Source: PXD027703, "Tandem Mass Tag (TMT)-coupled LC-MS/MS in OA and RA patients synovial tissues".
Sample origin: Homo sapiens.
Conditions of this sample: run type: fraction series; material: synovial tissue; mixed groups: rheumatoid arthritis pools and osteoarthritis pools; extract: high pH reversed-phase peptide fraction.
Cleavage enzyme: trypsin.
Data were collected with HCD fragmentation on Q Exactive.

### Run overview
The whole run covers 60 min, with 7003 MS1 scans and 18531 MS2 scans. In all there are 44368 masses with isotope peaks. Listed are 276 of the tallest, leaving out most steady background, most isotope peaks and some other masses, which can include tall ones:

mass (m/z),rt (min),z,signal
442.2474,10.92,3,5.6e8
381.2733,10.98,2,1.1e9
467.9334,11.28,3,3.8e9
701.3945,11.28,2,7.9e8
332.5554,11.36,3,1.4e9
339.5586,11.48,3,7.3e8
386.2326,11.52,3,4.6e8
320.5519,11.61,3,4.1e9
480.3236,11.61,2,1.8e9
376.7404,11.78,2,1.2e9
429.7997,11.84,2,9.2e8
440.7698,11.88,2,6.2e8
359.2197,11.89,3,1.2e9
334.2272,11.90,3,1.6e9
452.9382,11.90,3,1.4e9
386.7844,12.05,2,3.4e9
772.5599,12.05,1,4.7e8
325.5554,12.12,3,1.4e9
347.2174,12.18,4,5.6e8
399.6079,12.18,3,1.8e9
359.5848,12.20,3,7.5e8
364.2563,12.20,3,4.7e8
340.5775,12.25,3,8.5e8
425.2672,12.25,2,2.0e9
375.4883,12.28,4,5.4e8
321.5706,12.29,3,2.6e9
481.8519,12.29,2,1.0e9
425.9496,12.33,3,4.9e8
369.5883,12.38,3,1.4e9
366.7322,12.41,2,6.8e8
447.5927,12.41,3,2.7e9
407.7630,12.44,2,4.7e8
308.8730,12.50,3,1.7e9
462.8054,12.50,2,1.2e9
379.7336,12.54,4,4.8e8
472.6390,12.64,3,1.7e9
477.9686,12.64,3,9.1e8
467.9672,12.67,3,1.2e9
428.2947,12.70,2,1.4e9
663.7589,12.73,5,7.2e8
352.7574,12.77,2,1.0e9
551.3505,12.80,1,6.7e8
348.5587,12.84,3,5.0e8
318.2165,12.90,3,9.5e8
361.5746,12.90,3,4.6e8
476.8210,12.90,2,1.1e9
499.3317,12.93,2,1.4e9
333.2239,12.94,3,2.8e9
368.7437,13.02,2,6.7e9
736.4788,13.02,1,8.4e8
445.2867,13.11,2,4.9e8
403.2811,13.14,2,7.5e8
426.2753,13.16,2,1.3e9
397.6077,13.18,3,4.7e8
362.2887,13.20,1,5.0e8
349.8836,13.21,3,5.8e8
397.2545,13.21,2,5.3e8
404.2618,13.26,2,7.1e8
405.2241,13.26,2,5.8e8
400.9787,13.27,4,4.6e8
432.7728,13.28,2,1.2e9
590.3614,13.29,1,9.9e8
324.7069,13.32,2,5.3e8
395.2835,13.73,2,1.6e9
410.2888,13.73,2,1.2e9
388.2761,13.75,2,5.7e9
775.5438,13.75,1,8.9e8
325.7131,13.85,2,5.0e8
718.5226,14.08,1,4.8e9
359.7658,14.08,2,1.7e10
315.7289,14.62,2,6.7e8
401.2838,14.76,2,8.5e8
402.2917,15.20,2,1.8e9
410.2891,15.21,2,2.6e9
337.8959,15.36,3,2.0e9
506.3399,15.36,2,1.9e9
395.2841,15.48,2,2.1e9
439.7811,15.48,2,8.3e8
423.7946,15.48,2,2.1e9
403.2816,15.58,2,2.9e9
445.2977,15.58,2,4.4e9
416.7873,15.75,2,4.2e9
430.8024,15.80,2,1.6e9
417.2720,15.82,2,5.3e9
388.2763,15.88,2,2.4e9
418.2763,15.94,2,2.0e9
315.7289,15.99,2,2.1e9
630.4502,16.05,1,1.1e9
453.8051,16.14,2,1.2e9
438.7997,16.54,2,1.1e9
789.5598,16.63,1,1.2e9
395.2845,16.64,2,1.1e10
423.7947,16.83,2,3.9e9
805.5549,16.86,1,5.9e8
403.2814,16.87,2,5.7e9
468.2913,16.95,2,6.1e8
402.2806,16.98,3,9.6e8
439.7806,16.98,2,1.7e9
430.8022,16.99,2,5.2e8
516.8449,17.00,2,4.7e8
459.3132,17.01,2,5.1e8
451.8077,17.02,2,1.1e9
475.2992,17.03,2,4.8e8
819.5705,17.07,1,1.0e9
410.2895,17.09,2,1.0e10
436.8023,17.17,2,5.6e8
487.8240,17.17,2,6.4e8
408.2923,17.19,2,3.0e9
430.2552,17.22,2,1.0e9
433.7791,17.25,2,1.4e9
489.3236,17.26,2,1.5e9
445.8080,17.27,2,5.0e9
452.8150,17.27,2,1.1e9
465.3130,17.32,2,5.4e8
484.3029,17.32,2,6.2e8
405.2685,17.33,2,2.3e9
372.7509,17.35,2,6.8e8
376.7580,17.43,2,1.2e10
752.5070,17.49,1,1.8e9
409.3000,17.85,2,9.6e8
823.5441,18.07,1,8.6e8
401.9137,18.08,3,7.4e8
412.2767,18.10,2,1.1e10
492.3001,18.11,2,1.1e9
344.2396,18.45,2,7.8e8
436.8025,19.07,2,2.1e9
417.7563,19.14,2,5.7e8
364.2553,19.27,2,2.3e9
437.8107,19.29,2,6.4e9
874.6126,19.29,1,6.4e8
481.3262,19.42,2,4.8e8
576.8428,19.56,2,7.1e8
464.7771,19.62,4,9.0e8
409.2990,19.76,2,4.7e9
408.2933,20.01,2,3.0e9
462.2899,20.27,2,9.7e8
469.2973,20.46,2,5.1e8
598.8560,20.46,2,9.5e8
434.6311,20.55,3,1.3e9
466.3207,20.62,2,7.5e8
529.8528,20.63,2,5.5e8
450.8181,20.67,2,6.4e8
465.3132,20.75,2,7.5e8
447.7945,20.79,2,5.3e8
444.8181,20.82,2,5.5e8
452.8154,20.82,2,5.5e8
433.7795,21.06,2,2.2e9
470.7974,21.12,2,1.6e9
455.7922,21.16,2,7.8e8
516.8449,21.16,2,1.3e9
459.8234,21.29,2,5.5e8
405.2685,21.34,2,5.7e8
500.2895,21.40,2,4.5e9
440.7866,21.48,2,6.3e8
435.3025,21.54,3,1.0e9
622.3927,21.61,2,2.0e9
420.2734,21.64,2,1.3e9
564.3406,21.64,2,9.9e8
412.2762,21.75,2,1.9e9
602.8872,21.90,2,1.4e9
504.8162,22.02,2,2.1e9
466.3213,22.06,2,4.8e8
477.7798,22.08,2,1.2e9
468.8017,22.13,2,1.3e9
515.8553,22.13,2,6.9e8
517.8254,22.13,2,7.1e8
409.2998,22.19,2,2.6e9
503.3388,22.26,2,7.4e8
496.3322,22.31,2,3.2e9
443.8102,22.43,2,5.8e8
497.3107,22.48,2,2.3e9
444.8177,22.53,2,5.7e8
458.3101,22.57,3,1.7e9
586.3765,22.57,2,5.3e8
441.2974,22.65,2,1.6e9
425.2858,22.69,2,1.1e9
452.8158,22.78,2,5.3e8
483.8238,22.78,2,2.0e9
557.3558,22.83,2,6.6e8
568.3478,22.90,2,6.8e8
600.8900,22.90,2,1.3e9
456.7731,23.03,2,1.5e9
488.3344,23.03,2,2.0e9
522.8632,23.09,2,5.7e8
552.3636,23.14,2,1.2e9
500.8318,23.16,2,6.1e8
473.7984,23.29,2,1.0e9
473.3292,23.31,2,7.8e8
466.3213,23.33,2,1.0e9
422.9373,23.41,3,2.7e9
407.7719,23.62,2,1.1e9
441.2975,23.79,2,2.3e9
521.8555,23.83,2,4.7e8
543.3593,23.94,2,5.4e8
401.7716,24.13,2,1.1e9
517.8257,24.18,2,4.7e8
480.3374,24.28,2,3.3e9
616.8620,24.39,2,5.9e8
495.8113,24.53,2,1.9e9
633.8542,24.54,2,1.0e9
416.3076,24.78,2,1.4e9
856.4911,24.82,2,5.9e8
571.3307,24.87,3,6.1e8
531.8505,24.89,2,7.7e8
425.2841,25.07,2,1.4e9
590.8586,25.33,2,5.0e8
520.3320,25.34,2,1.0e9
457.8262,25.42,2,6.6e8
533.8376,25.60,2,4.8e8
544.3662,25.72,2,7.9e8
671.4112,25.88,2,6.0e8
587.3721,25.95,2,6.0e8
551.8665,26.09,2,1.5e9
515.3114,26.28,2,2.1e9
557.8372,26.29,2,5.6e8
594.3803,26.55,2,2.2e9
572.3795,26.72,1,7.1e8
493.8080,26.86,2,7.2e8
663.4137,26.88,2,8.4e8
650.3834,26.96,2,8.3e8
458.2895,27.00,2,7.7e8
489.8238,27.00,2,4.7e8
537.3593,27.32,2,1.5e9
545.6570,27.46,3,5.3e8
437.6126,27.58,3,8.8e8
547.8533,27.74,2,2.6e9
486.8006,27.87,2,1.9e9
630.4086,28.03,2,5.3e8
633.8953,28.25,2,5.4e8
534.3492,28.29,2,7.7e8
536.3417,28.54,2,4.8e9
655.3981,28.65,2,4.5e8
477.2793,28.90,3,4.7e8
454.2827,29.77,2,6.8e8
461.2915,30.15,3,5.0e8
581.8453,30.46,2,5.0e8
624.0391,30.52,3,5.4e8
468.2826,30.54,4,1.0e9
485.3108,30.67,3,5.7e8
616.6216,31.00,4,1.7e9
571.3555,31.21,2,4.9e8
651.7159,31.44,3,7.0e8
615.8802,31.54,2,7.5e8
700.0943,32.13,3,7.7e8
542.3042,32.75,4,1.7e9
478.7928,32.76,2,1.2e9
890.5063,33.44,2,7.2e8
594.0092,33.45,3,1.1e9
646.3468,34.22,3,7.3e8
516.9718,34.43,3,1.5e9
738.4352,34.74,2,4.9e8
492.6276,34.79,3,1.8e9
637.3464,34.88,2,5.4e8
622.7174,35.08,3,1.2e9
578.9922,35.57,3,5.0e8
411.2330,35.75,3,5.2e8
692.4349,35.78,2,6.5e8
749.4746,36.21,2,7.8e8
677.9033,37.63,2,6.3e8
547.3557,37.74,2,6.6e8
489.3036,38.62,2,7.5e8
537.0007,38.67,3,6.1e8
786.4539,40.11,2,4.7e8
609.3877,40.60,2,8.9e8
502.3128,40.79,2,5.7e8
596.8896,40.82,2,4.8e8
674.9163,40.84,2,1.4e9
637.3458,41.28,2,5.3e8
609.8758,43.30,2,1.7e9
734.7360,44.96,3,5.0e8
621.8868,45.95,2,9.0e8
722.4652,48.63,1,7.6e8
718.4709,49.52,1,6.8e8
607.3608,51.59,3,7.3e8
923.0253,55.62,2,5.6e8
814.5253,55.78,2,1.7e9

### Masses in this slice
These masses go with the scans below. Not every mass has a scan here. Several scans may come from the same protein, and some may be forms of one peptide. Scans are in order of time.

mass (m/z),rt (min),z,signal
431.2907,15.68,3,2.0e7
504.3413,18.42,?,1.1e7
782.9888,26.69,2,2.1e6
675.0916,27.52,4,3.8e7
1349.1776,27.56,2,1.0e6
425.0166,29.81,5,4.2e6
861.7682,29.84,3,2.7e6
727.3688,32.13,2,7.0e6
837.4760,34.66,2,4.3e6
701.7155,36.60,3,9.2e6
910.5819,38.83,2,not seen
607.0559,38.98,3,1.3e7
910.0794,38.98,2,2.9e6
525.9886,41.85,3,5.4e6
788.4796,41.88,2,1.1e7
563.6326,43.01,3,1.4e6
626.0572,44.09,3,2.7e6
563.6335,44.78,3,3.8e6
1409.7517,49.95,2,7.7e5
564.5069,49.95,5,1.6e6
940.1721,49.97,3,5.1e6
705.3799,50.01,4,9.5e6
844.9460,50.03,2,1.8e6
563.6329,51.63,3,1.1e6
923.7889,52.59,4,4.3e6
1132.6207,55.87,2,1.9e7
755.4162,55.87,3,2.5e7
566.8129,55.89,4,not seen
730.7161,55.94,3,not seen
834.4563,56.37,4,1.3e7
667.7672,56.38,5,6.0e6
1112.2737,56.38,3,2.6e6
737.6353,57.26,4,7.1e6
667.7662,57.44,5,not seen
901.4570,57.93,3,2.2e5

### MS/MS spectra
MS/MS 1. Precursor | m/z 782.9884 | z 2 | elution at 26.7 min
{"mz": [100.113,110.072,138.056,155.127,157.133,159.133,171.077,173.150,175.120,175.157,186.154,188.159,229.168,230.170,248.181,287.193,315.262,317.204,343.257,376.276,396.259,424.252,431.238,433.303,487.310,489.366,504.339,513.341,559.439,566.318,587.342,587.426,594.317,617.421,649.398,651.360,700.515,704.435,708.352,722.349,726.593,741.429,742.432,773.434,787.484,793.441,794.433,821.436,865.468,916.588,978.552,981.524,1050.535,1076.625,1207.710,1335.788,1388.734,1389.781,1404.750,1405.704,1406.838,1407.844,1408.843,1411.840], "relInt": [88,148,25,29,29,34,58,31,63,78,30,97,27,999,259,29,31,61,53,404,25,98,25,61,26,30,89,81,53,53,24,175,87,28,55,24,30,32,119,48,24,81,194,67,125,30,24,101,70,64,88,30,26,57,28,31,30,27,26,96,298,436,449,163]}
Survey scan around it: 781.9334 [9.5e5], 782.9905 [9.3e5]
Peptide: (+229.16)-K(+229.16)LSEC(+57.02)LK(+229.16) (0.98)
Matched peaks: {"230.170": "whole tag", "376.276": "y1", "489.366": "y2", "559.439": "a1", "587.426": "b1", "649.398": "y3", "700.515": "b2", "865.468": "y5", "916.588": "b4", "978.552": "y6", "1076.625": "b5"}

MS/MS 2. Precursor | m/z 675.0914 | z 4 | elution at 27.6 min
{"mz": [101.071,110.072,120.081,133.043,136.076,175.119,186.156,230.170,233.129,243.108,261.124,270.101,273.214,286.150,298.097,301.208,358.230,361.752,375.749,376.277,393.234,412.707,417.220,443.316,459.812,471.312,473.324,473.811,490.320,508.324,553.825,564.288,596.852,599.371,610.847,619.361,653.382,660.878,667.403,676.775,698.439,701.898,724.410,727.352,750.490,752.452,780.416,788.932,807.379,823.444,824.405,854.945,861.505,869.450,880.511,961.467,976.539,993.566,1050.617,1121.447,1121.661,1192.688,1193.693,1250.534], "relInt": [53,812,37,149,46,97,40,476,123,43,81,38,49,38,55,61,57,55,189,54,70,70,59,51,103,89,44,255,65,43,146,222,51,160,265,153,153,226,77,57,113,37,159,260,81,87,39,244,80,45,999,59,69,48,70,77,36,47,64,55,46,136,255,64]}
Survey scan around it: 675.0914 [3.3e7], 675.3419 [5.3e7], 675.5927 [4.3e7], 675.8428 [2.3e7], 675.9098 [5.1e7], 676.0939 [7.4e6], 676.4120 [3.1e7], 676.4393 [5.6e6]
Peptide: (+229.16)-YK(+229.16)PVC(+57.02)NQVEC(+57.02)HPYFNQR (0.99)
Matched peaks: {"101.071": "Q immonium", "110.072": "H immonium", "120.081": "F immonium", "133.043": "C(cam) immonium", "136.076": "Y immonium", "175.119": "y1", "230.170": "whole tag", "233.129": "int(PY-CO)", "243.108": "int(NQ)", "261.124": "int(PY)", "270.101": "int(C(+57.02)H-CO)", "286.150": "y2-NH3", "298.097": "int(C(+57.02)H)", "375.749": "b2++", "393.234": "b1", "412.707": "y6++", "417.220": "y3", "473.811": "b4++", "553.825": "b5++", "564.288": "y4", "610.847": "b6++", "724.410": "b8++", "727.352": "y5", "750.490": "b2", "780.416": "b9-NH3++", "788.932": "b9++", "807.379": "y6-NH3", "824.405": "y6", "961.467": "y7", "1250.534": "y9"}
Probably co-isolated: (+229.16)-AGLQVYNK(+229.16)/2 at m/z 675.91, with b2 358.230, y1 376.277, b3 471.312, y2 490.320, b4 599.371, y3 653.382, b5 698.439, y4 752.452, b6 861.505, y5 880.511, y7 1050.617

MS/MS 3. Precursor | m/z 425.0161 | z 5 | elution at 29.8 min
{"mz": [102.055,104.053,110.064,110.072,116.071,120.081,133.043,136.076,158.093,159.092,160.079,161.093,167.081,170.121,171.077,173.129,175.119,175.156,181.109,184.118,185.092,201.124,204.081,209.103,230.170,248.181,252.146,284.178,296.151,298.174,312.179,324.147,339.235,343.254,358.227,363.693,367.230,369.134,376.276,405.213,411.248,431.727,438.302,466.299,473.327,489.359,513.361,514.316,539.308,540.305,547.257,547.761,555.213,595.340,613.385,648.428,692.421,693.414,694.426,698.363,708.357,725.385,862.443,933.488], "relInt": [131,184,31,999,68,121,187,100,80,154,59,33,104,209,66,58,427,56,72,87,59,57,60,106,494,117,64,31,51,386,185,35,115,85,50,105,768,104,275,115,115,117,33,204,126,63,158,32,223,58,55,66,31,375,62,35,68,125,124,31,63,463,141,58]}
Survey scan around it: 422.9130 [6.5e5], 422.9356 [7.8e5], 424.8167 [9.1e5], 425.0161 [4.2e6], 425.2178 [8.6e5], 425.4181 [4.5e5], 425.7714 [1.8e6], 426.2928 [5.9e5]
Peptide: (+229.16)-HVEMTSLC(+57.02)AHWQVHR with an M+1 precursor (0.99)
Matched peaks: {"102.055": "E immonium", "104.053": "M immonium", "110.072": "H immonium", "133.043": "C(cam) immonium", "158.093": "y1-NH3", "159.092": "W immonium", "173.129": "int(SL-CO)", "175.119": "y1", "181.109": "int(AH-CO)", "184.118": "b1++", "201.124": "int(SL)", "209.103": "int(AH)", "230.170": "whole tag", "296.151": "int(HW-CO)", "298.174": "b3++", "312.179": "y2", "324.147": "int(HW)", "339.235": "a1", "363.693": "b4++", "367.230": "b1", "369.134": "int(C(+57.02)AH)", "405.213": "b5-H2O++", "411.248": "y3", "431.727": "y6++", "438.302": "a2", "466.299": "b2", "539.308": "y4", "547.257": "y8++", "547.761": "y8++ iso1", "555.213": "int(C(+57.02)AHW)", "595.340": "b3", "725.385": "y5", "862.443": "y6", "933.488": "y7"}

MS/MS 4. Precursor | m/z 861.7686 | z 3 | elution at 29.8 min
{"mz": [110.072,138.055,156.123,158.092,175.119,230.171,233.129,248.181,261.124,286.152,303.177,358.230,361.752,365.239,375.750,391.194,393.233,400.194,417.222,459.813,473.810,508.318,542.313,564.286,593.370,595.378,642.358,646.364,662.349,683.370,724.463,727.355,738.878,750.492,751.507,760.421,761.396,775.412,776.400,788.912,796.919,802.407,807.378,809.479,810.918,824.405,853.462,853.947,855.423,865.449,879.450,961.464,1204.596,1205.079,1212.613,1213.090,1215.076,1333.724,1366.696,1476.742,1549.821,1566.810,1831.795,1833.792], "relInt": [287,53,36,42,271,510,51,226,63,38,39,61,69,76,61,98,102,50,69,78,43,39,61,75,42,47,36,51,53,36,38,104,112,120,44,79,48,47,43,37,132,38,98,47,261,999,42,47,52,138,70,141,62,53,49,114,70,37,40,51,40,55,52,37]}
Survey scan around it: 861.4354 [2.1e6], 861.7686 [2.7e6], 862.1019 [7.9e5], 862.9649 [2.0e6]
Against scan 2, this peptide measures about 114.05 Da lighter. Recurring here: that scan's b2++, b4++, y1, y3, y4, y5, y6 and y7.
Peptide: (+229.16)-YK(+229.16)PVCNQVECHPYFNQR (0.99)
Matched peaks: {"110.072": "H immonium", "158.092": "y1-NH3", "175.119": "y1", "230.171": "whole tag", "233.129": "int(PY-CO)", "261.124": "int(PY)", "286.152": "y2-NH3", "303.177": "y2", "365.239": "a1", "375.750": "b2++", "393.233": "b1", "400.194": "y3-NH3", "417.222": "y3", "473.810": "b4++", "564.286": "y4", "646.364": "b7++", "727.355": "y5", "750.492": "b2", "760.421": "b9++", "807.378": "y6-NH3", "824.405": "y6", "961.464": "y7"}

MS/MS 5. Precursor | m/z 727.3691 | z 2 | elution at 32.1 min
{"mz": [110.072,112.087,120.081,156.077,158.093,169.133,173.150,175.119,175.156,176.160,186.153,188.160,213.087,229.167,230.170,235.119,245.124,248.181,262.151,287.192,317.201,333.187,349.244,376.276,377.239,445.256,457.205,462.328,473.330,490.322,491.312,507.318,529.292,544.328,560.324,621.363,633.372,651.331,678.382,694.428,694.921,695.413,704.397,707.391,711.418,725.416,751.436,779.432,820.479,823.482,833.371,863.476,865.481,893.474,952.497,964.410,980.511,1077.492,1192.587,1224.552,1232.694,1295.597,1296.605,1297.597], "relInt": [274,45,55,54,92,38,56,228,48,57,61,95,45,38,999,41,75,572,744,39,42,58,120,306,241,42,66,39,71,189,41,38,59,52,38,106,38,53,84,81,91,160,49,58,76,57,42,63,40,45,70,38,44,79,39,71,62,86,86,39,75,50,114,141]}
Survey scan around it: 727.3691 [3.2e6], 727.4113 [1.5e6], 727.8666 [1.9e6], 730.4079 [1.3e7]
Peptide: (+229.16)-FLMGTNSPDSR (0.99)
Matched peaks: {"112.087": "R-NH3 immonium", "120.081": "F immonium", "158.093": "y1-NH3", "175.119": "y1", "230.170": "whole tag", "245.124": "y2-NH3", "262.151": "y2", "349.244": "a1", "377.239": "b1", "457.205": "y4-NH3", "462.328": "a2", "490.322": "b2", "621.363": "b3", "678.382": "b4", "751.436": "a5", "779.432": "b5", "833.371": "y8", "865.481": "a6", "893.474": "b6", "964.410": "y9", "980.511": "b7", "1077.492": "y10", "1192.587": "b9"}

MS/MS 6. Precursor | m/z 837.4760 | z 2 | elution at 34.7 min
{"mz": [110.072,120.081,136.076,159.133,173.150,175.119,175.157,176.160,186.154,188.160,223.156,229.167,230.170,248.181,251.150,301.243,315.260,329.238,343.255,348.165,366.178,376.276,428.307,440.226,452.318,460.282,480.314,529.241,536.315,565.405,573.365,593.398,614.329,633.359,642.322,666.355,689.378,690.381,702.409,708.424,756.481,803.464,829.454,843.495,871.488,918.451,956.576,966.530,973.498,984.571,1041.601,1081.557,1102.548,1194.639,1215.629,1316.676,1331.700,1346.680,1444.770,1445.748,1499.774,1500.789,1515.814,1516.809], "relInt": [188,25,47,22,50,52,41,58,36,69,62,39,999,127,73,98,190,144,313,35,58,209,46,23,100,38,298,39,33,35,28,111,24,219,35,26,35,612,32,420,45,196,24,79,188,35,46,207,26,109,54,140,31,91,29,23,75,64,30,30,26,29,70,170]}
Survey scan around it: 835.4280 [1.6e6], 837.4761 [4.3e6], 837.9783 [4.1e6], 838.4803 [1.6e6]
Peptide: (+229.16)-LHLDYIGPC(+57.02)K(+229.16) (0.99)
Matched peaks: {"110.072": "H immonium", "136.076": "Y immonium", "223.156": "int(HL-CO)", "230.170": "whole tag", "251.150": "int(HL)", "315.260": "a1", "343.255": "b1", "366.178": "int(HLD)", "376.276": "y1", "452.318": "a2", "480.314": "b2", "529.241": "int(HLDY)", "565.405": "a3", "593.398": "b3", "633.359": "y3", "666.355": "y9++", "690.381": "y4", "708.424": "b4", "803.464": "y5", "843.495": "a5", "871.488": "b5", "956.576": "a6", "966.530": "y6", "984.571": "b6", "1041.601": "b7", "1081.557": "y7", "1194.639": "y8", "1331.700": "y9"}

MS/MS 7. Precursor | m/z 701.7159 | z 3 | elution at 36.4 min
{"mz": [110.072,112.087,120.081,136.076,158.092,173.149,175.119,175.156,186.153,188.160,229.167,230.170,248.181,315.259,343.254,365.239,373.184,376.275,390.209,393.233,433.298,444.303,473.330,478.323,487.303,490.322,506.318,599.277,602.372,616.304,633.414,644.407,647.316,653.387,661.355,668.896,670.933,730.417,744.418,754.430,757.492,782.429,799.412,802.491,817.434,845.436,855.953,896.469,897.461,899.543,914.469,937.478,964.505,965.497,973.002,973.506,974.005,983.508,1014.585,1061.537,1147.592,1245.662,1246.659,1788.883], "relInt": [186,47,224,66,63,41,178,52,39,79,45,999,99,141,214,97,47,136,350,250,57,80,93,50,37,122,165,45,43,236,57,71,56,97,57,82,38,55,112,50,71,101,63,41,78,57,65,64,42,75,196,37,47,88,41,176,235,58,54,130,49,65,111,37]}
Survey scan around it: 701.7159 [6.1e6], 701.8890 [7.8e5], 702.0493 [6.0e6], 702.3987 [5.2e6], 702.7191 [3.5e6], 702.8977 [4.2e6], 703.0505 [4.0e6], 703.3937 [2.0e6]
Peptide: (+229.16)-YIFENSFK(+229.16)PEAGSR (0.99)
Matched peaks: {"112.087": "R-NH3 immonium", "120.081": "F immonium", "136.076": "Y immonium", "158.092": "y1-NH3", "175.119": "y1", "230.170": "whole tag", "365.239": "a1", "373.184": "y4-NH3", "390.209": "y4", "393.233": "b1", "478.323": "a2", "506.318": "b2", "599.277": "y6-NH3", "616.304": "y6", "653.387": "b3", "661.355": "y10++", "744.418": "b8++", "754.430": "a4", "782.429": "b4", "799.412": "y12++", "855.953": "y13++", "896.469": "b5", "965.497": "b6-H2O", "983.508": "b6"}

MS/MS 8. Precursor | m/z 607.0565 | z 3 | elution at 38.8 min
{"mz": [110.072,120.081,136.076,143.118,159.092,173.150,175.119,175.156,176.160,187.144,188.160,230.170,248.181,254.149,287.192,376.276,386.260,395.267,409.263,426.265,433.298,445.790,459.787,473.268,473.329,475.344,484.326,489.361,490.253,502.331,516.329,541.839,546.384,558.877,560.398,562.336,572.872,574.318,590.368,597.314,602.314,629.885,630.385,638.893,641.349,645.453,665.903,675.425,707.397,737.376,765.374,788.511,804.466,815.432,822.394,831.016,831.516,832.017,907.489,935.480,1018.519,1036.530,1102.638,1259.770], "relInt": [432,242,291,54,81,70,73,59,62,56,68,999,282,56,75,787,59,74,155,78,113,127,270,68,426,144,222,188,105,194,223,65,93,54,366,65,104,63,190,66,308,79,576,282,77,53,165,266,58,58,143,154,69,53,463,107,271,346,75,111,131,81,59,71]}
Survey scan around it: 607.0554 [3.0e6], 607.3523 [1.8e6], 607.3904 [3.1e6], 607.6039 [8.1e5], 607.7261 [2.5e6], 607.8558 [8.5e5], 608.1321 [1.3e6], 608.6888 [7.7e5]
Peptide: (+229.16)-TK(+229.16)ETLLDAIK(+229.16) (0.99)
Matched peaks: {"230.170": "whole tag", "376.276": "y1", "409.263": "b3++", "459.787": "b4++", "489.361": "y2", "516.329": "b5++", "560.398": "y3", "572.872": "b6++", "630.385": "b7++", "665.903": "b8++", "675.425": "y4", "788.511": "y5", "1259.770": "b7"}

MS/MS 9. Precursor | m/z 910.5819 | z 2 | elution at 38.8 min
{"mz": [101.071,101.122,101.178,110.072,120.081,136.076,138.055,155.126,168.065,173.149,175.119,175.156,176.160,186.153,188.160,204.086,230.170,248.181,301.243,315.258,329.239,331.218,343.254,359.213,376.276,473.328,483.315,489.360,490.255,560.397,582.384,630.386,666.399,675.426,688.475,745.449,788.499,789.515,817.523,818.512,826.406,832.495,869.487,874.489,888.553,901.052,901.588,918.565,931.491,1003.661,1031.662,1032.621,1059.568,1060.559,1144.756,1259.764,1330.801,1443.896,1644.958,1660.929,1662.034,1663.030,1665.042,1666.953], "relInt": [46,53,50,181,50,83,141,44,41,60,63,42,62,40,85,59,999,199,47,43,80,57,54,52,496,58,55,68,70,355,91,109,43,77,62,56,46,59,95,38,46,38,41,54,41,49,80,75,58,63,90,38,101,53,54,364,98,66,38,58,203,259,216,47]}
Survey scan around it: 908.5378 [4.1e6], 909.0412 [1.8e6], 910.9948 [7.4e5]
Peptide: (+229.16)-TK(+229.16)ETLLDAIK(+229.16) with an M+1 precursor (0.99)
Matched peaks: {"230.170": "whole tag", "331.218": "b1", "376.276": "y1", "489.360": "y2", "560.397": "y3", "630.386": "b7++", "675.426": "y4", "688.475": "b2", "789.515": "a3", "817.523": "b3", "901.588": "y6", "918.565": "b4", "1003.661": "a5", "1031.662": "b5", "1259.764": "b7", "1330.801": "b8", "1443.896": "b9"}

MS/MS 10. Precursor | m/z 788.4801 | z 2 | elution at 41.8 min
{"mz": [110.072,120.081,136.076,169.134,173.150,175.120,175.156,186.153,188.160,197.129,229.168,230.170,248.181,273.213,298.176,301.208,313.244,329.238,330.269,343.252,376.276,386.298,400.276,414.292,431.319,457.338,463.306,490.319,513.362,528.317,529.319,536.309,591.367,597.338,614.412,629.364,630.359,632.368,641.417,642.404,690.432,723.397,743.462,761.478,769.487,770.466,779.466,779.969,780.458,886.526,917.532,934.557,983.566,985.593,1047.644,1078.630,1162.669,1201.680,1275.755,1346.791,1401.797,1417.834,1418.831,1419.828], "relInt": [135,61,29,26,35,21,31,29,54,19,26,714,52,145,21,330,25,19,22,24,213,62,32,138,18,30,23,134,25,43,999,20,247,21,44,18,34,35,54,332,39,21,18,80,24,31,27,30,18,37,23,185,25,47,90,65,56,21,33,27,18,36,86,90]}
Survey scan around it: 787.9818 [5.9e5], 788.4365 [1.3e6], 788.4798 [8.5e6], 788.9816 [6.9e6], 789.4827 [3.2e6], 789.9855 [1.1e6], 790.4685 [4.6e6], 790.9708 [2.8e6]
Peptide: (+229.16)-AIDIFPVTNK(+229.16) (0.99)
Matched peaks: {"120.081": "F immonium", "169.134": "int(PV-CO)", "197.129": "int(PV)", "230.170": "whole tag", "273.213": "a1", "298.176": "int(PVT)", "301.208": "b1", "376.276": "y1", "386.298": "a2", "414.292": "b2", "490.319": "y2", "529.319": "b3", "591.367": "y3", "614.412": "a4", "642.404": "b4", "690.432": "y4", "770.466": "y5-NH3", "779.969": "precursor-NH3++", "886.526": "b6", "917.532": "y6-NH3", "934.557": "y6", "985.593": "b7", "1047.644": "y7", "1162.669": "y8", "1275.755": "y9"}

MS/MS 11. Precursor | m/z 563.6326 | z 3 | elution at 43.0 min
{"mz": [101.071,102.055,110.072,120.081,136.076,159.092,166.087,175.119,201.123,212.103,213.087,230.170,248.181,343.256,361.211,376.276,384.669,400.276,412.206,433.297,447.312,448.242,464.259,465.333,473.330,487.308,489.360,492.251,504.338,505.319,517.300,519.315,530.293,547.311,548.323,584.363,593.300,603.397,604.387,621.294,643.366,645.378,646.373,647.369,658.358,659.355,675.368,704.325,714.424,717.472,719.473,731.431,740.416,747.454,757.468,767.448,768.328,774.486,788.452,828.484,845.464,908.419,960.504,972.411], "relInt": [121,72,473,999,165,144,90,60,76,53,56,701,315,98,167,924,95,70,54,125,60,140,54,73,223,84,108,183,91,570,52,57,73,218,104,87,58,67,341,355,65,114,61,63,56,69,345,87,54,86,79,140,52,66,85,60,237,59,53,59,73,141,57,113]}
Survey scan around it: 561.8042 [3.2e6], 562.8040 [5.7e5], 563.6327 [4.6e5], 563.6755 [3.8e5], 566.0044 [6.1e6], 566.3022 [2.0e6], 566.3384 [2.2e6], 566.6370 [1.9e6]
Peptide: (+229.16)-MMEM(+15.99)FGLVEK(+229.16) (0.99)
Matched peaks: {"102.055": "E immonium", "120.081": "F immonium", "230.170": "whole tag", "361.211": "b1", "376.276": "y1", "464.259": "a2", "487.308": "y2-H2O", "492.251": "b2", "505.319": "y2", "593.300": "a3", "604.387": "y3", "621.294": "b3", "717.472": "y4", "757.468": "y5-NH3", "768.328": "b4", "774.486": "y5", "908.419": "b6-CH4SO", "972.411": "b6"}

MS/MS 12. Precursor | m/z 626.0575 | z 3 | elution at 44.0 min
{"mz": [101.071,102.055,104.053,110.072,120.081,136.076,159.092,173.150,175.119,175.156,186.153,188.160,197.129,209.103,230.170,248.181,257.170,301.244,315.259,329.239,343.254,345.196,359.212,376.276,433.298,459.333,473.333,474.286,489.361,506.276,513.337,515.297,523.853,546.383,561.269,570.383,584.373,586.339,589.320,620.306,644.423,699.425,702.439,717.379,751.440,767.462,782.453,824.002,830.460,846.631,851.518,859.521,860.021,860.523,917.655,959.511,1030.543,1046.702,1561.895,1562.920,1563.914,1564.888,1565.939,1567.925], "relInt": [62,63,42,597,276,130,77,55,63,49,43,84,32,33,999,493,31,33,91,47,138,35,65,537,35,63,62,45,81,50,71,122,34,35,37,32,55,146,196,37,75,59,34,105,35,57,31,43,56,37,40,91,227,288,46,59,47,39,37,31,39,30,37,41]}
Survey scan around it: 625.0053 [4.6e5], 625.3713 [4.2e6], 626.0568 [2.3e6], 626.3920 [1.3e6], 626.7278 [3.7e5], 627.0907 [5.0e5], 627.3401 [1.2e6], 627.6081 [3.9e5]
Peptide: (+229.16)-LMDQLEALK(+229.16)K(+229.16) (0.98)
Matched peaks: {"101.071": "Q immonium", "102.055": "E immonium", "104.053": "M immonium", "230.170": "whole tag", "315.259": "a1", "343.254": "b1", "376.276": "y1", "459.333": "y4++", "474.286": "b2", "523.853": "y5++", "589.320": "b3", "644.423": "y7++", "717.379": "b4", "767.462": "y9++", "830.460": "b5", "846.631": "y3", "917.655": "y4", "959.511": "b6", "1030.543": "b7", "1046.702": "y5"}

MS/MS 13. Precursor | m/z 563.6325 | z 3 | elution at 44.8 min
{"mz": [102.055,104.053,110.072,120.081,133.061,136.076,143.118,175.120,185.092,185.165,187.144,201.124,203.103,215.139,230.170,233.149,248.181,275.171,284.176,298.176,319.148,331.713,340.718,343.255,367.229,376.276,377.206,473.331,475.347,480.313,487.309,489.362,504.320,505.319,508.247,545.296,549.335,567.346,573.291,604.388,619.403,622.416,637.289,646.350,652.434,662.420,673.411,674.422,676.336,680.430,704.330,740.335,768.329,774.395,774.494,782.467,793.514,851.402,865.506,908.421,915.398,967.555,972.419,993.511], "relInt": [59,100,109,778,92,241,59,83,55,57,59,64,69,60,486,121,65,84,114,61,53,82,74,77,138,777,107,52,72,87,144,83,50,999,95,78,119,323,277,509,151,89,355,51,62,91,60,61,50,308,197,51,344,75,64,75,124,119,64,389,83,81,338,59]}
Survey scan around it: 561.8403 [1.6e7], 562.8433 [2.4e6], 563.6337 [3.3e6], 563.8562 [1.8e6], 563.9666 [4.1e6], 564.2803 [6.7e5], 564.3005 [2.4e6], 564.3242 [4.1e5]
Same precursor as scan 11, but 2 min later. A modification may sit on another residue here, which would move the fragments between the two sites. Shared peaks include scan 11's b4, b6, y1, y2, y3 and y5.
Peptide: (+229.16)-M(+15.99)MEMFGLVEK(+229.16) (0.95)
Matched peaks: {"102.055": "E immonium", "104.053": "M immonium", "120.081": "F immonium", "230.170": "whole tag", "376.276": "y1", "377.206": "b1", "487.309": "y2-H2O", "505.319": "y2", "508.247": "b2", "573.291": "b3-CH4SO", "604.388": "y3", "637.289": "b3", "704.330": "b4-CH4SO", "740.335": "a4", "768.329": "b4", "774.494": "y5", "851.402": "b5-CH4SO", "908.421": "b6-CH4SO", "915.398": "b5", "972.419": "b6"}

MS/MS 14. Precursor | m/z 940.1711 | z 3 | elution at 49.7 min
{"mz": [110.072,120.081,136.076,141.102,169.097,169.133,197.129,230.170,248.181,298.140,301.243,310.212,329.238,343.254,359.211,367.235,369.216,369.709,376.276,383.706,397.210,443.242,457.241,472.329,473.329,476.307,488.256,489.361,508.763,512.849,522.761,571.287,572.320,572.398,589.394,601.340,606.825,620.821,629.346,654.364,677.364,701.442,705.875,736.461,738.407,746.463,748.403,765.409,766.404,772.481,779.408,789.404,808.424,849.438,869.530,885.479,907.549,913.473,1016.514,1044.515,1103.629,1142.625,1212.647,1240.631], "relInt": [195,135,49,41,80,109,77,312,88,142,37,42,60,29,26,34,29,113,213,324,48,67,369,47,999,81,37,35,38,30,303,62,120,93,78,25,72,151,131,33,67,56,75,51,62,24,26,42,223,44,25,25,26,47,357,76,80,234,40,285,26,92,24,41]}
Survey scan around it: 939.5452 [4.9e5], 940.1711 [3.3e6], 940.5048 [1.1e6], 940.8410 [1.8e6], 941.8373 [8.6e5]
Peptide: (+229.16)-LNDGHFMPVLGFGTYAPAEVPK(+229.16) (0.99)
Matched peaks: {"110.072": "H immonium", "120.081": "F immonium", "136.076": "Y immonium", "141.102": "int(AP-CO)", "169.097": "int(AP)", "169.133": "int(PV-CO)", "197.129": "int(PV)", "230.170": "whole tag", "298.140": "int(PAE)", "310.212": "int(PVL)", "343.254": "b1", "367.235": "int(PVLG)", "376.276": "y1", "383.706": "b5++", "397.210": "int(PAEV)", "457.241": "b6++", "473.329": "y2", "522.761": "b7++", "571.287": "b8++", "572.320": "b3", "572.398": "y3", "620.821": "b9++", "629.346": "b4", "677.364": "b10++", "701.442": "y4", "705.875": "b11++", "738.407": "a5", "766.404": "b5", "772.481": "y5", "779.408": "b12++", "849.438": "b14-H2O++", "869.530": "y6", "885.479": "a6", "913.473": "b6", "1016.514": "a7", "1044.515": "b7", "1103.629": "y8", "1212.647": "a9", "1240.631": "b9"}

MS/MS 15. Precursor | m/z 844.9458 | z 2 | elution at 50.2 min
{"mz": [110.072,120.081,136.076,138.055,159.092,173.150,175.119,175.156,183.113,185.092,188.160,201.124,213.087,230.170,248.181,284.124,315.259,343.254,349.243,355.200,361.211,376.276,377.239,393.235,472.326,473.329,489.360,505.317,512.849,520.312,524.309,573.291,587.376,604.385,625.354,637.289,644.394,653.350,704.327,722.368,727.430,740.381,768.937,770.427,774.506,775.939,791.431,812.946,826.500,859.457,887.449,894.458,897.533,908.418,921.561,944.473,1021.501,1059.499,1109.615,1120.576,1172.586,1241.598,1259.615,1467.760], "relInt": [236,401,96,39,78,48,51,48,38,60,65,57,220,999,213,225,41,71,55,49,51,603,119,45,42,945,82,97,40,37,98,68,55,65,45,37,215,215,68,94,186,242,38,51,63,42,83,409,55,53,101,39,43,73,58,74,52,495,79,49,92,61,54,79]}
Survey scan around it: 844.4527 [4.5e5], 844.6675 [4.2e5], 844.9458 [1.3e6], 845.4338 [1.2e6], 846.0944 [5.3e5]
The same neutral mass as scan 11, in a different charge state, but 7 min later. A modification may sit on another residue here, which would move the fragments between the two sites. Shared peaks include that scan's b1, y1, y2 and y3.
Peptide: (+229.16)-MM(+15.99)EMFGLVEK(+229.16) (0.85) or (+229.16)-MMEM(+15.99)FGLVEK(+229.16) (0.10)
The site of the modification is ambiguous.
Matched peaks for the first candidate: {"120.081": "F immonium", "230.170": "whole tag", "361.211": "b1", "376.276": "y1", "505.317": "y2", "573.291": "b3-CH4SO", "604.385": "y3", "637.289": "b3", "704.327": "b4-CH4SO", "812.946": "precursor-CH4SO++", "908.418": "b6-CH4SO", "921.561": "y6", "1021.501": "b7-CH4SO", "1120.576": "b8-CH4SO"}

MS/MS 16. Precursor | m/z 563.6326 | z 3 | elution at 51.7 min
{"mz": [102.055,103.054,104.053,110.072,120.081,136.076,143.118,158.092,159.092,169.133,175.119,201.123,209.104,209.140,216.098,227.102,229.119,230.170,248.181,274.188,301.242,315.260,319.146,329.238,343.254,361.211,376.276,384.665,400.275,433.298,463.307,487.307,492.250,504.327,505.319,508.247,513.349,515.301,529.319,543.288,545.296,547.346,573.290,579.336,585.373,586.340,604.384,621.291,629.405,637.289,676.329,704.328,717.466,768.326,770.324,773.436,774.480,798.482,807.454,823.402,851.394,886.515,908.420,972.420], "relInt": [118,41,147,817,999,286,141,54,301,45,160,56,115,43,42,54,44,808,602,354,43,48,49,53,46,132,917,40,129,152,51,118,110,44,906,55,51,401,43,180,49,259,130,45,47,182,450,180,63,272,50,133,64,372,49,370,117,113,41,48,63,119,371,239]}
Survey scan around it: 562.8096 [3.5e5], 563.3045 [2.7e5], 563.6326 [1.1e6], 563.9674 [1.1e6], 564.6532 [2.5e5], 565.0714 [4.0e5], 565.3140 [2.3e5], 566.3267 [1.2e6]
Same precursor as scan 11, but 9 min later. A modification may sit on another residue here, which would move the fragments between the two sites. The peaks in common include scan 11's b1, b4, b6, y1, y2, y3 and y4.
Peptide: (+229.16)-MM(+15.99)EMFGLVEK(+229.16) (0.85) or (+229.16)-MMEM(+15.99)FGLVEK(+229.16) (0.15)
The site of the modification is ambiguous.
Matched peaks for the first candidate: {"102.055": "E immonium", "104.053": "M immonium", "120.081": "F immonium", "230.170": "whole tag", "361.211": "b1", "376.276": "y1", "487.307": "y2-H2O", "505.319": "y2", "508.247": "b2", "573.290": "b3-CH4SO", "604.384": "y3", "637.289": "b3", "704.328": "b4-CH4SO", "717.466": "y4", "768.326": "b4", "851.394": "b5-CH4SO", "908.420": "b6-CH4SO", "972.420": "b6"}

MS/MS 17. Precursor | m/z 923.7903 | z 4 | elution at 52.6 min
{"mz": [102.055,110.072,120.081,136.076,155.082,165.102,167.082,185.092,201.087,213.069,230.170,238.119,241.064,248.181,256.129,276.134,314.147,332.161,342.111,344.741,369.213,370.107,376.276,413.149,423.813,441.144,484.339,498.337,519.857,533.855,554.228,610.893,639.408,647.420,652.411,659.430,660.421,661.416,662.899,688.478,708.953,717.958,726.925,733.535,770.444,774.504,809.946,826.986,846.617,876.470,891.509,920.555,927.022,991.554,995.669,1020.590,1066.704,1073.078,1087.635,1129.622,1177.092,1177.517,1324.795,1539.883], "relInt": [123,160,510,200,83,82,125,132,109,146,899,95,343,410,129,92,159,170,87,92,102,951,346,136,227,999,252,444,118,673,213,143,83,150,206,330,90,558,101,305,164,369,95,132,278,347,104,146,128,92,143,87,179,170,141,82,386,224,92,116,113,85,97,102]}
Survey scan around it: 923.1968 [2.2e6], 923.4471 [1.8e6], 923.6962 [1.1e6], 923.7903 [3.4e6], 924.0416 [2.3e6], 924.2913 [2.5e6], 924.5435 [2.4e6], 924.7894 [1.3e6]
Peptide: (+229.16)-TK(+229.16)PPLAPGTILYEAELSQFSEDIK(+229.16)K(+229.16) (0.99)
Matched peaks: {"102.055": "E immonium", "120.081": "F immonium", "136.076": "Y immonium", "155.082": "int(PG)", "201.087": "int(EA)", "230.170": "whole tag", "238.119": "int(PGT-H2O)", "256.129": "int(PGT)", "276.134": "int(QF)", "344.741": "b2++", "369.213": "int(PGTI)", "376.276": "y1", "423.813": "y3++", "498.337": "b5++", "533.855": "b6++", "610.893": "b8++", "652.411": "b9-H2O++", "661.416": "b9++", "662.899": "y7++", "688.478": "b2", "708.953": "b10-H2O++", "717.958": "b10++", "726.925": "y8++", "733.535": "y2", "770.444": "y9++", "774.504": "b11++", "826.986": "y10++", "846.617": "y3", "891.509": "y11++", "920.555": "b13++", "927.022": "y12++", "991.554": "y13++", "995.669": "b5", "1020.590": "b15++", "1066.704": "b6", "1073.078": "y14++", "1129.622": "y15++", "1324.795": "y7", "1539.883": "y9"}

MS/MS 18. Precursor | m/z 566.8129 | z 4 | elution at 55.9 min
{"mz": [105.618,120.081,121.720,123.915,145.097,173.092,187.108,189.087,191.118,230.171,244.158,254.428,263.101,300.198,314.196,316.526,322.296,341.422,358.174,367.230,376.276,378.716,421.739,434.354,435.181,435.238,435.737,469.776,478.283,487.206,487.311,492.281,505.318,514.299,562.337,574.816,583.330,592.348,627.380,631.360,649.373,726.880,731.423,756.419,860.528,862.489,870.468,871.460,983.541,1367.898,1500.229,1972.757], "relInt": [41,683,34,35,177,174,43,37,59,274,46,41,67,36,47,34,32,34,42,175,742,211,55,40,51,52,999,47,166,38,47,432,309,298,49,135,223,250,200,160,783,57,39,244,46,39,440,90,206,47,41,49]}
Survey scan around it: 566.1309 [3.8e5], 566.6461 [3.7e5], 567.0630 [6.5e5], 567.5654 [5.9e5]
Peptide: (+229.16)-HFLENLVTAFDVGSEK(+229.16) (0.99)
Matched peaks: {"120.081": "F immonium", "145.097": "int(TA-CO)", "173.092": "int(TA)", "230.171": "whole tag", "244.158": "y2-H2O++", "263.101": "int(FD)", "314.196": "b3++", "367.230": "b1", "376.276": "y1", "378.716": "b4++", "435.737": "b5++", "487.311": "y2-H2O", "492.281": "b6++", "505.318": "y2", "514.299": "b2", "583.330": "b8-H2O++", "592.348": "y3", "627.380": "b3", "631.360": "y4-H2O", "649.373": "y4", "731.423": "y5-NH3", "756.419": "b4", "870.468": "b5", "871.460": "b14-H2O++", "983.541": "b6"}

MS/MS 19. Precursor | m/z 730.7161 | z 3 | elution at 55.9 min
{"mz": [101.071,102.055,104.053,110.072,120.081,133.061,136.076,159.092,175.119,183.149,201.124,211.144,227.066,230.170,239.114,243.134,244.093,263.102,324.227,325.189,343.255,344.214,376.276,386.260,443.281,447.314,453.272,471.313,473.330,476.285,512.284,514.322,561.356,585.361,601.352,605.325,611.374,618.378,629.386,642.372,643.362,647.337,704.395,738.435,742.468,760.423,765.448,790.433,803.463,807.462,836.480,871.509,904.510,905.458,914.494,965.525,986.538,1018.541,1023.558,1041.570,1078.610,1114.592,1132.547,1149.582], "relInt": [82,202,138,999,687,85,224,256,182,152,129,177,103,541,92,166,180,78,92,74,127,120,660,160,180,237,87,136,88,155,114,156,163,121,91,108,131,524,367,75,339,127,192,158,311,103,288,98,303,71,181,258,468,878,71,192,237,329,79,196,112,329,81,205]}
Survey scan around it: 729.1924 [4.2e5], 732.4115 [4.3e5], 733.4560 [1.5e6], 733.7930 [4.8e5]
Peptide: (+229.16)-NVAEFDLMHTVVESLTR (0.99)
Matched peaks: {"102.055": "E immonium", "104.053": "M immonium", "110.072": "H immonium", "120.081": "F immonium", "175.119": "y1", "201.124": "int(TV)", "230.170": "whole tag", "239.114": "int(HT)", "263.102": "int(FD)", "344.214": "b1", "443.281": "b2", "476.285": "y4", "512.284": "y9-H2O++", "514.322": "b3", "605.325": "y5", "643.362": "b4", "704.395": "y6", "790.433": "b5", "803.463": "y7", "904.510": "y8", "905.458": "b6", "1018.541": "b7", "1023.558": "y9-H2O", "1041.570": "y9", "1132.547": "b8-NH3", "1149.582": "b8"}

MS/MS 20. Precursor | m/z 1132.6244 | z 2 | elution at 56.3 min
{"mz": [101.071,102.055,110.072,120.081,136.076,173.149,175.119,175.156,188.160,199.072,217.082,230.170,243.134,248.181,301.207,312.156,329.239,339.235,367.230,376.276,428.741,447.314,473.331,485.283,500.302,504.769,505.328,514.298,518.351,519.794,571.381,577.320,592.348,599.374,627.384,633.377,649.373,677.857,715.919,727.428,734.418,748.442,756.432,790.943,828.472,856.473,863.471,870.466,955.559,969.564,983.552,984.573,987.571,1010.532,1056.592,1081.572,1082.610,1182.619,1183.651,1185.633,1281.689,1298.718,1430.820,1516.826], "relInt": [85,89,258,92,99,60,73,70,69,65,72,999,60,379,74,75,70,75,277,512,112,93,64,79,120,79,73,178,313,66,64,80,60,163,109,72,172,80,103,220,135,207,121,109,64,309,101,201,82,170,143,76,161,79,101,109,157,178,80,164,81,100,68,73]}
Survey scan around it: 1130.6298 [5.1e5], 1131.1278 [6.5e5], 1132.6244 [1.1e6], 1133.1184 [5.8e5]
The same neutral mass as scan 18, at another charge and at about the same time. The peaks in common include scan 18's b3, b4, b5, b6, y1, y2, y3 and y4.
Peptide: (+229.16)-HFLENLVTAFDVGSEK(+229.16) (0.99)
Matched peaks: {"102.055": "E immonium", "110.072": "H immonium", "120.081": "F immonium", "230.170": "whole tag", "339.235": "a1", "367.230": "b1", "376.276": "y1", "505.328": "y2", "514.298": "b2", "592.348": "y3", "627.384": "b3", "649.373": "y4", "748.442": "y5", "756.432": "b4", "863.471": "y6", "870.466": "b5", "955.559": "a6", "983.552": "b6", "1010.532": "y7", "1081.572": "y8", "1082.610": "b7", "1182.619": "y9", "1183.651": "b8", "1281.689": "y10", "1516.826": "b11"}

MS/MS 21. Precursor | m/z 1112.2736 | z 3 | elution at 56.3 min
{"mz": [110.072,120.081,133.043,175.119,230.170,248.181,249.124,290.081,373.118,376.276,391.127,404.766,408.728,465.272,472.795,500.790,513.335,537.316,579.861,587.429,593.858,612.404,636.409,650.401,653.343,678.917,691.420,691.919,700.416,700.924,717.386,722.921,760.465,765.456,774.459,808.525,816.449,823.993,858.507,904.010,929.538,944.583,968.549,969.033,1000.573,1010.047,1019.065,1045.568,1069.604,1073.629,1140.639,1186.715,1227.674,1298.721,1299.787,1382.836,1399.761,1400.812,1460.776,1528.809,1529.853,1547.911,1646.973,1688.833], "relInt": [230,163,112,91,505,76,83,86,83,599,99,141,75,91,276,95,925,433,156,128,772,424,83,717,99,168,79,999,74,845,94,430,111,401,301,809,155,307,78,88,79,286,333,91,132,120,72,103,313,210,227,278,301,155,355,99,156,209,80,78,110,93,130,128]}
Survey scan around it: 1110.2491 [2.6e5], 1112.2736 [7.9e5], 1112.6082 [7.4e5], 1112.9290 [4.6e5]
Peptide: (+229.16)-K(+229.16)IEDELITFVC(+57.02)ETASATC(+57.02)PVVHK(+229.16) (0.99)
Matched peaks: {"110.072": "H immonium", "120.081": "F immonium", "133.043": "C(cam) immonium", "230.170": "whole tag", "249.124": "int(TF)", "290.081": "int(C(+57.02)E)", "373.118": "int(C(+57.02)ET-H2O)", "376.276": "y1", "391.127": "int(C(+57.02)ET)", "404.766": "y5++", "472.795": "b4++", "513.335": "y2", "537.316": "b5++", "587.429": "b1", "593.858": "b6++", "612.404": "y3", "650.401": "b7++", "691.919": "b8-H2O++", "700.924": "b8++", "765.456": "b9-H2O++", "774.459": "b9++", "808.525": "y5", "823.993": "b10++", "904.010": "b11++", "944.583": "b4", "968.549": "y6", "1010.047": "b13-H2O++", "1045.568": "b14-H2O++", "1069.604": "y7", "1073.629": "b5", "1140.639": "y8", "1186.715": "b6", "1227.674": "y9", "1298.721": "y10", "1299.787": "b7", "1382.836": "b8-H2O", "1399.761": "y11", "1528.809": "y12", "1547.911": "b9", "1646.973": "b10", "1688.833": "y13"}

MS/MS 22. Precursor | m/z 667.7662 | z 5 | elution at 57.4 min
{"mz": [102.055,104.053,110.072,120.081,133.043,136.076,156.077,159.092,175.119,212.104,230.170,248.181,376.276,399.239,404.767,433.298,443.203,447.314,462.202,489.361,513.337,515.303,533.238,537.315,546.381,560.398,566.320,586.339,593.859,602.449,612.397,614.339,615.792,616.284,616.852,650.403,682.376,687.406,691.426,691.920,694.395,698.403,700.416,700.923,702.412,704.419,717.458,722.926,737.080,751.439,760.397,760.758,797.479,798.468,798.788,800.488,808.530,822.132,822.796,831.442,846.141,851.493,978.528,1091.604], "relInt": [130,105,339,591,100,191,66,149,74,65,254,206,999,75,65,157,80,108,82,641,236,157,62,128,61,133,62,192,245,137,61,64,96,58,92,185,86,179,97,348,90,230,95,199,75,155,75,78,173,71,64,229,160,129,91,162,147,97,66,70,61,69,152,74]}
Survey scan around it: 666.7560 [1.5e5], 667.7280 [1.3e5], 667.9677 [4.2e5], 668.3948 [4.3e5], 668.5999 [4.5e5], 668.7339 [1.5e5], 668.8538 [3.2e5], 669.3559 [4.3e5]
The same neutral mass as scan 21, in a different charge state. Shared peaks include scan 21's b6++, b7++, b8++, y1, y2, y3, y5 and y5++.
Peptide: (+229.16)-K(+229.16)IEDELITFVC(+57.02)ETASATC(+57.02)PVVHK(+229.16) (0.90)
Matched peaks: {"102.055": "E immonium", "110.072": "H immonium", "120.081": "F immonium", "133.043": "C(cam) immonium", "230.170": "whole tag", "376.276": "y1", "404.767": "y5++", "513.337": "y2", "537.315": "b5++", "593.859": "b6++", "612.397": "y3", "614.339": "y9++", "650.403": "b7++", "691.920": "b8-H2O++", "700.923": "b8++", "808.530": "y5"}

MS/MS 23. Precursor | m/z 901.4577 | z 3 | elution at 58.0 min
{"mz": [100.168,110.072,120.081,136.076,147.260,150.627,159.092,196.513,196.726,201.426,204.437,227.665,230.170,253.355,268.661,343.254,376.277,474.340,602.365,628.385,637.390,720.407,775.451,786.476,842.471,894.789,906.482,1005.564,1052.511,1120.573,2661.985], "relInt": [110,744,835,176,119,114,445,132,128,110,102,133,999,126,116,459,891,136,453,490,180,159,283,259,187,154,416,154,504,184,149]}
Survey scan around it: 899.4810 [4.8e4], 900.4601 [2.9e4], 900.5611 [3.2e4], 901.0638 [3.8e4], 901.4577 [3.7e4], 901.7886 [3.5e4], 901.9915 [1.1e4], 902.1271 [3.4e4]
Peptide: (+229.16)-ADLVFMVDGSWSIGDENFNK(+229.16) (0.90)
Matched peaks: {"120.081": "F immonium", "159.092": "W immonium", "230.170": "whole tag", "376.277": "y1", "628.385": "b4", "637.390": "y3", "775.451": "b5", "906.482": "b6", "1005.564": "b7", "1052.511": "y7", "1120.573": "b8"}

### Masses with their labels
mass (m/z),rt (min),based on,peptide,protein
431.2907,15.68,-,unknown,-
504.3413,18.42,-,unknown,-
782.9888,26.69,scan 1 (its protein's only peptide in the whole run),(+229.16)-K(+229.16)LSEC(+57.02)LK(+229.16),BAX (rests on one peptide)
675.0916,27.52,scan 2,(+229.16)-YK(+229.16)PVC(+57.02)NQVEC(+57.02)HPYFNQR,AKR1C1 (or a close relative)
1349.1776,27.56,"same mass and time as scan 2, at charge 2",(+229.16)-YK(+229.16)PVC(+57.02)NQVEC(+57.02)HPYFNQR,AKR1C1 (or a close relative)
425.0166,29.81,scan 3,(+229.16)-HVEMTSLC(+57.02)AHWQVHR with an M+1 precursor,COL14A1
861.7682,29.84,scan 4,(+229.16)-YK(+229.16)PVCNQVECHPYFNQR,AKR1C1 (or a close relative)
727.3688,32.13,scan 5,(+229.16)-FLMGTNSPDSR,SUMF2
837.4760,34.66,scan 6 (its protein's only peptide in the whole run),(+229.16)-LHLDYIGPC(+57.02)K(+229.16),SPARC (rests on one peptide)
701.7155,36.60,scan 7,(+229.16)-YIFENSFK(+229.16)PEAGSR,COL14A1
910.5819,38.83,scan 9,(+229.16)-TK(+229.16)ETLLDAIK(+229.16) with an M+1 precursor,COL14A1
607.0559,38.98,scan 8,(+229.16)-TK(+229.16)ETLLDAIK(+229.16),COL14A1
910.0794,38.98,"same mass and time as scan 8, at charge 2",(+229.16)-TK(+229.16)ETLLDAIK(+229.16),COL14A1
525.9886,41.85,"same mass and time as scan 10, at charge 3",(+229.16)-AIDIFPVTNK(+229.16),SUMF2
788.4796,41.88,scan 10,(+229.16)-AIDIFPVTNK(+229.16),SUMF2
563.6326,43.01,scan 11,(+229.16)-MMEM(+15.99)FGLVEK(+229.16),COL14A1
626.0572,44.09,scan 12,(+229.16)-LMDQLEALK(+229.16)K(+229.16),VTA1
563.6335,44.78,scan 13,(+229.16)-M(+15.99)MEMFGLVEK(+229.16),COL14A1
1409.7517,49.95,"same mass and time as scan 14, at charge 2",(+229.16)-LNDGHFMPVLGFGTYAPAEVPK(+229.16),AKR1C1 (or a close relative)
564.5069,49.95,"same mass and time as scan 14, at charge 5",(+229.16)-LNDGHFMPVLGFGTYAPAEVPK(+229.16),AKR1C1 (or a close relative)
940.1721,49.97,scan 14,(+229.16)-LNDGHFMPVLGFGTYAPAEVPK(+229.16),AKR1C1 (or a close relative)
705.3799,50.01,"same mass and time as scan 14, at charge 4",(+229.16)-LNDGHFMPVLGFGTYAPAEVPK(+229.16),AKR1C1 (or a close relative)
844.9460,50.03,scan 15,(+229.16)-MM(+15.99)EMFGLVEK(+229.16) (site uncertain),COL14A1
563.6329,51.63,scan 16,(+229.16)-MM(+15.99)EMFGLVEK(+229.16) (site uncertain),COL14A1
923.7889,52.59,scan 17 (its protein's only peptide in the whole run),(+229.16)-TK(+229.16)PPLAPGTILYEAELSQFSEDIK(+229.16)K(+229.16),NIBAN1 (rests on one peptide)
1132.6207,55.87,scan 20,(+229.16)-HFLENLVTAFDVGSEK(+229.16),COL14A1
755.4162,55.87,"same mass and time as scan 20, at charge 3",(+229.16)-HFLENLVTAFDVGSEK(+229.16),COL14A1
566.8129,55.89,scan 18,(+229.16)-HFLENLVTAFDVGSEK(+229.16),COL14A1
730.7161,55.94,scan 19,(+229.16)-NVAEFDLMHTVVESLTR,COL14A1
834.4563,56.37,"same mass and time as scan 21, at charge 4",(+229.16)-K(+229.16)IEDELITFVC(+57.02)ETASATC(+57.02)PVVHK(+229.16),COL14A1
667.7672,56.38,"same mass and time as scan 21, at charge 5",(+229.16)-K(+229.16)IEDELITFVC(+57.02)ETASATC(+57.02)PVVHK(+229.16),COL14A1
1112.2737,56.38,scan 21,(+229.16)-K(+229.16)IEDELITFVC(+57.02)ETASATC(+57.02)PVVHK(+229.16),COL14A1
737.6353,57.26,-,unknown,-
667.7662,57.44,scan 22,(+229.16)-K(+229.16)IEDELITFVC(+57.02)ETASATC(+57.02)PVVHK(+229.16),COL14A1
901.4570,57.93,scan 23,(+229.16)-ADLVFMVDGSWSIGDENFNK(+229.16),COL14A1

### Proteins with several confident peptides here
- Scans 2, 4 and 14: 2 peptides of Aldo-keto reductase family 1 member C1 (AKR1C1, Q04828). These scans cover residues 10-31 and 184-200 of its 323 residues. Each could also come from a close relative.
- Scans 3, 7, 8, 9, 11, 13, 15, 16, 18, 19, 20, 21, 22 and 23: 8 peptides of Collagen alpha-1(XIV) chain (COL14A1, Q05707). These scans cover residues 179-194, 243-256, 316-332, 929-943, 1031-1050, 1092-1101, 1200-1222 and 1232-1241 of its 1796 residues.
- Scans 5 and 10: 2 peptides of Inactive C-alpha-formylglycine-generating enzyme 2 (SUMF2, Q8NBJ7). These scans cover residues 38-48 and 63-72 of its 301 residues.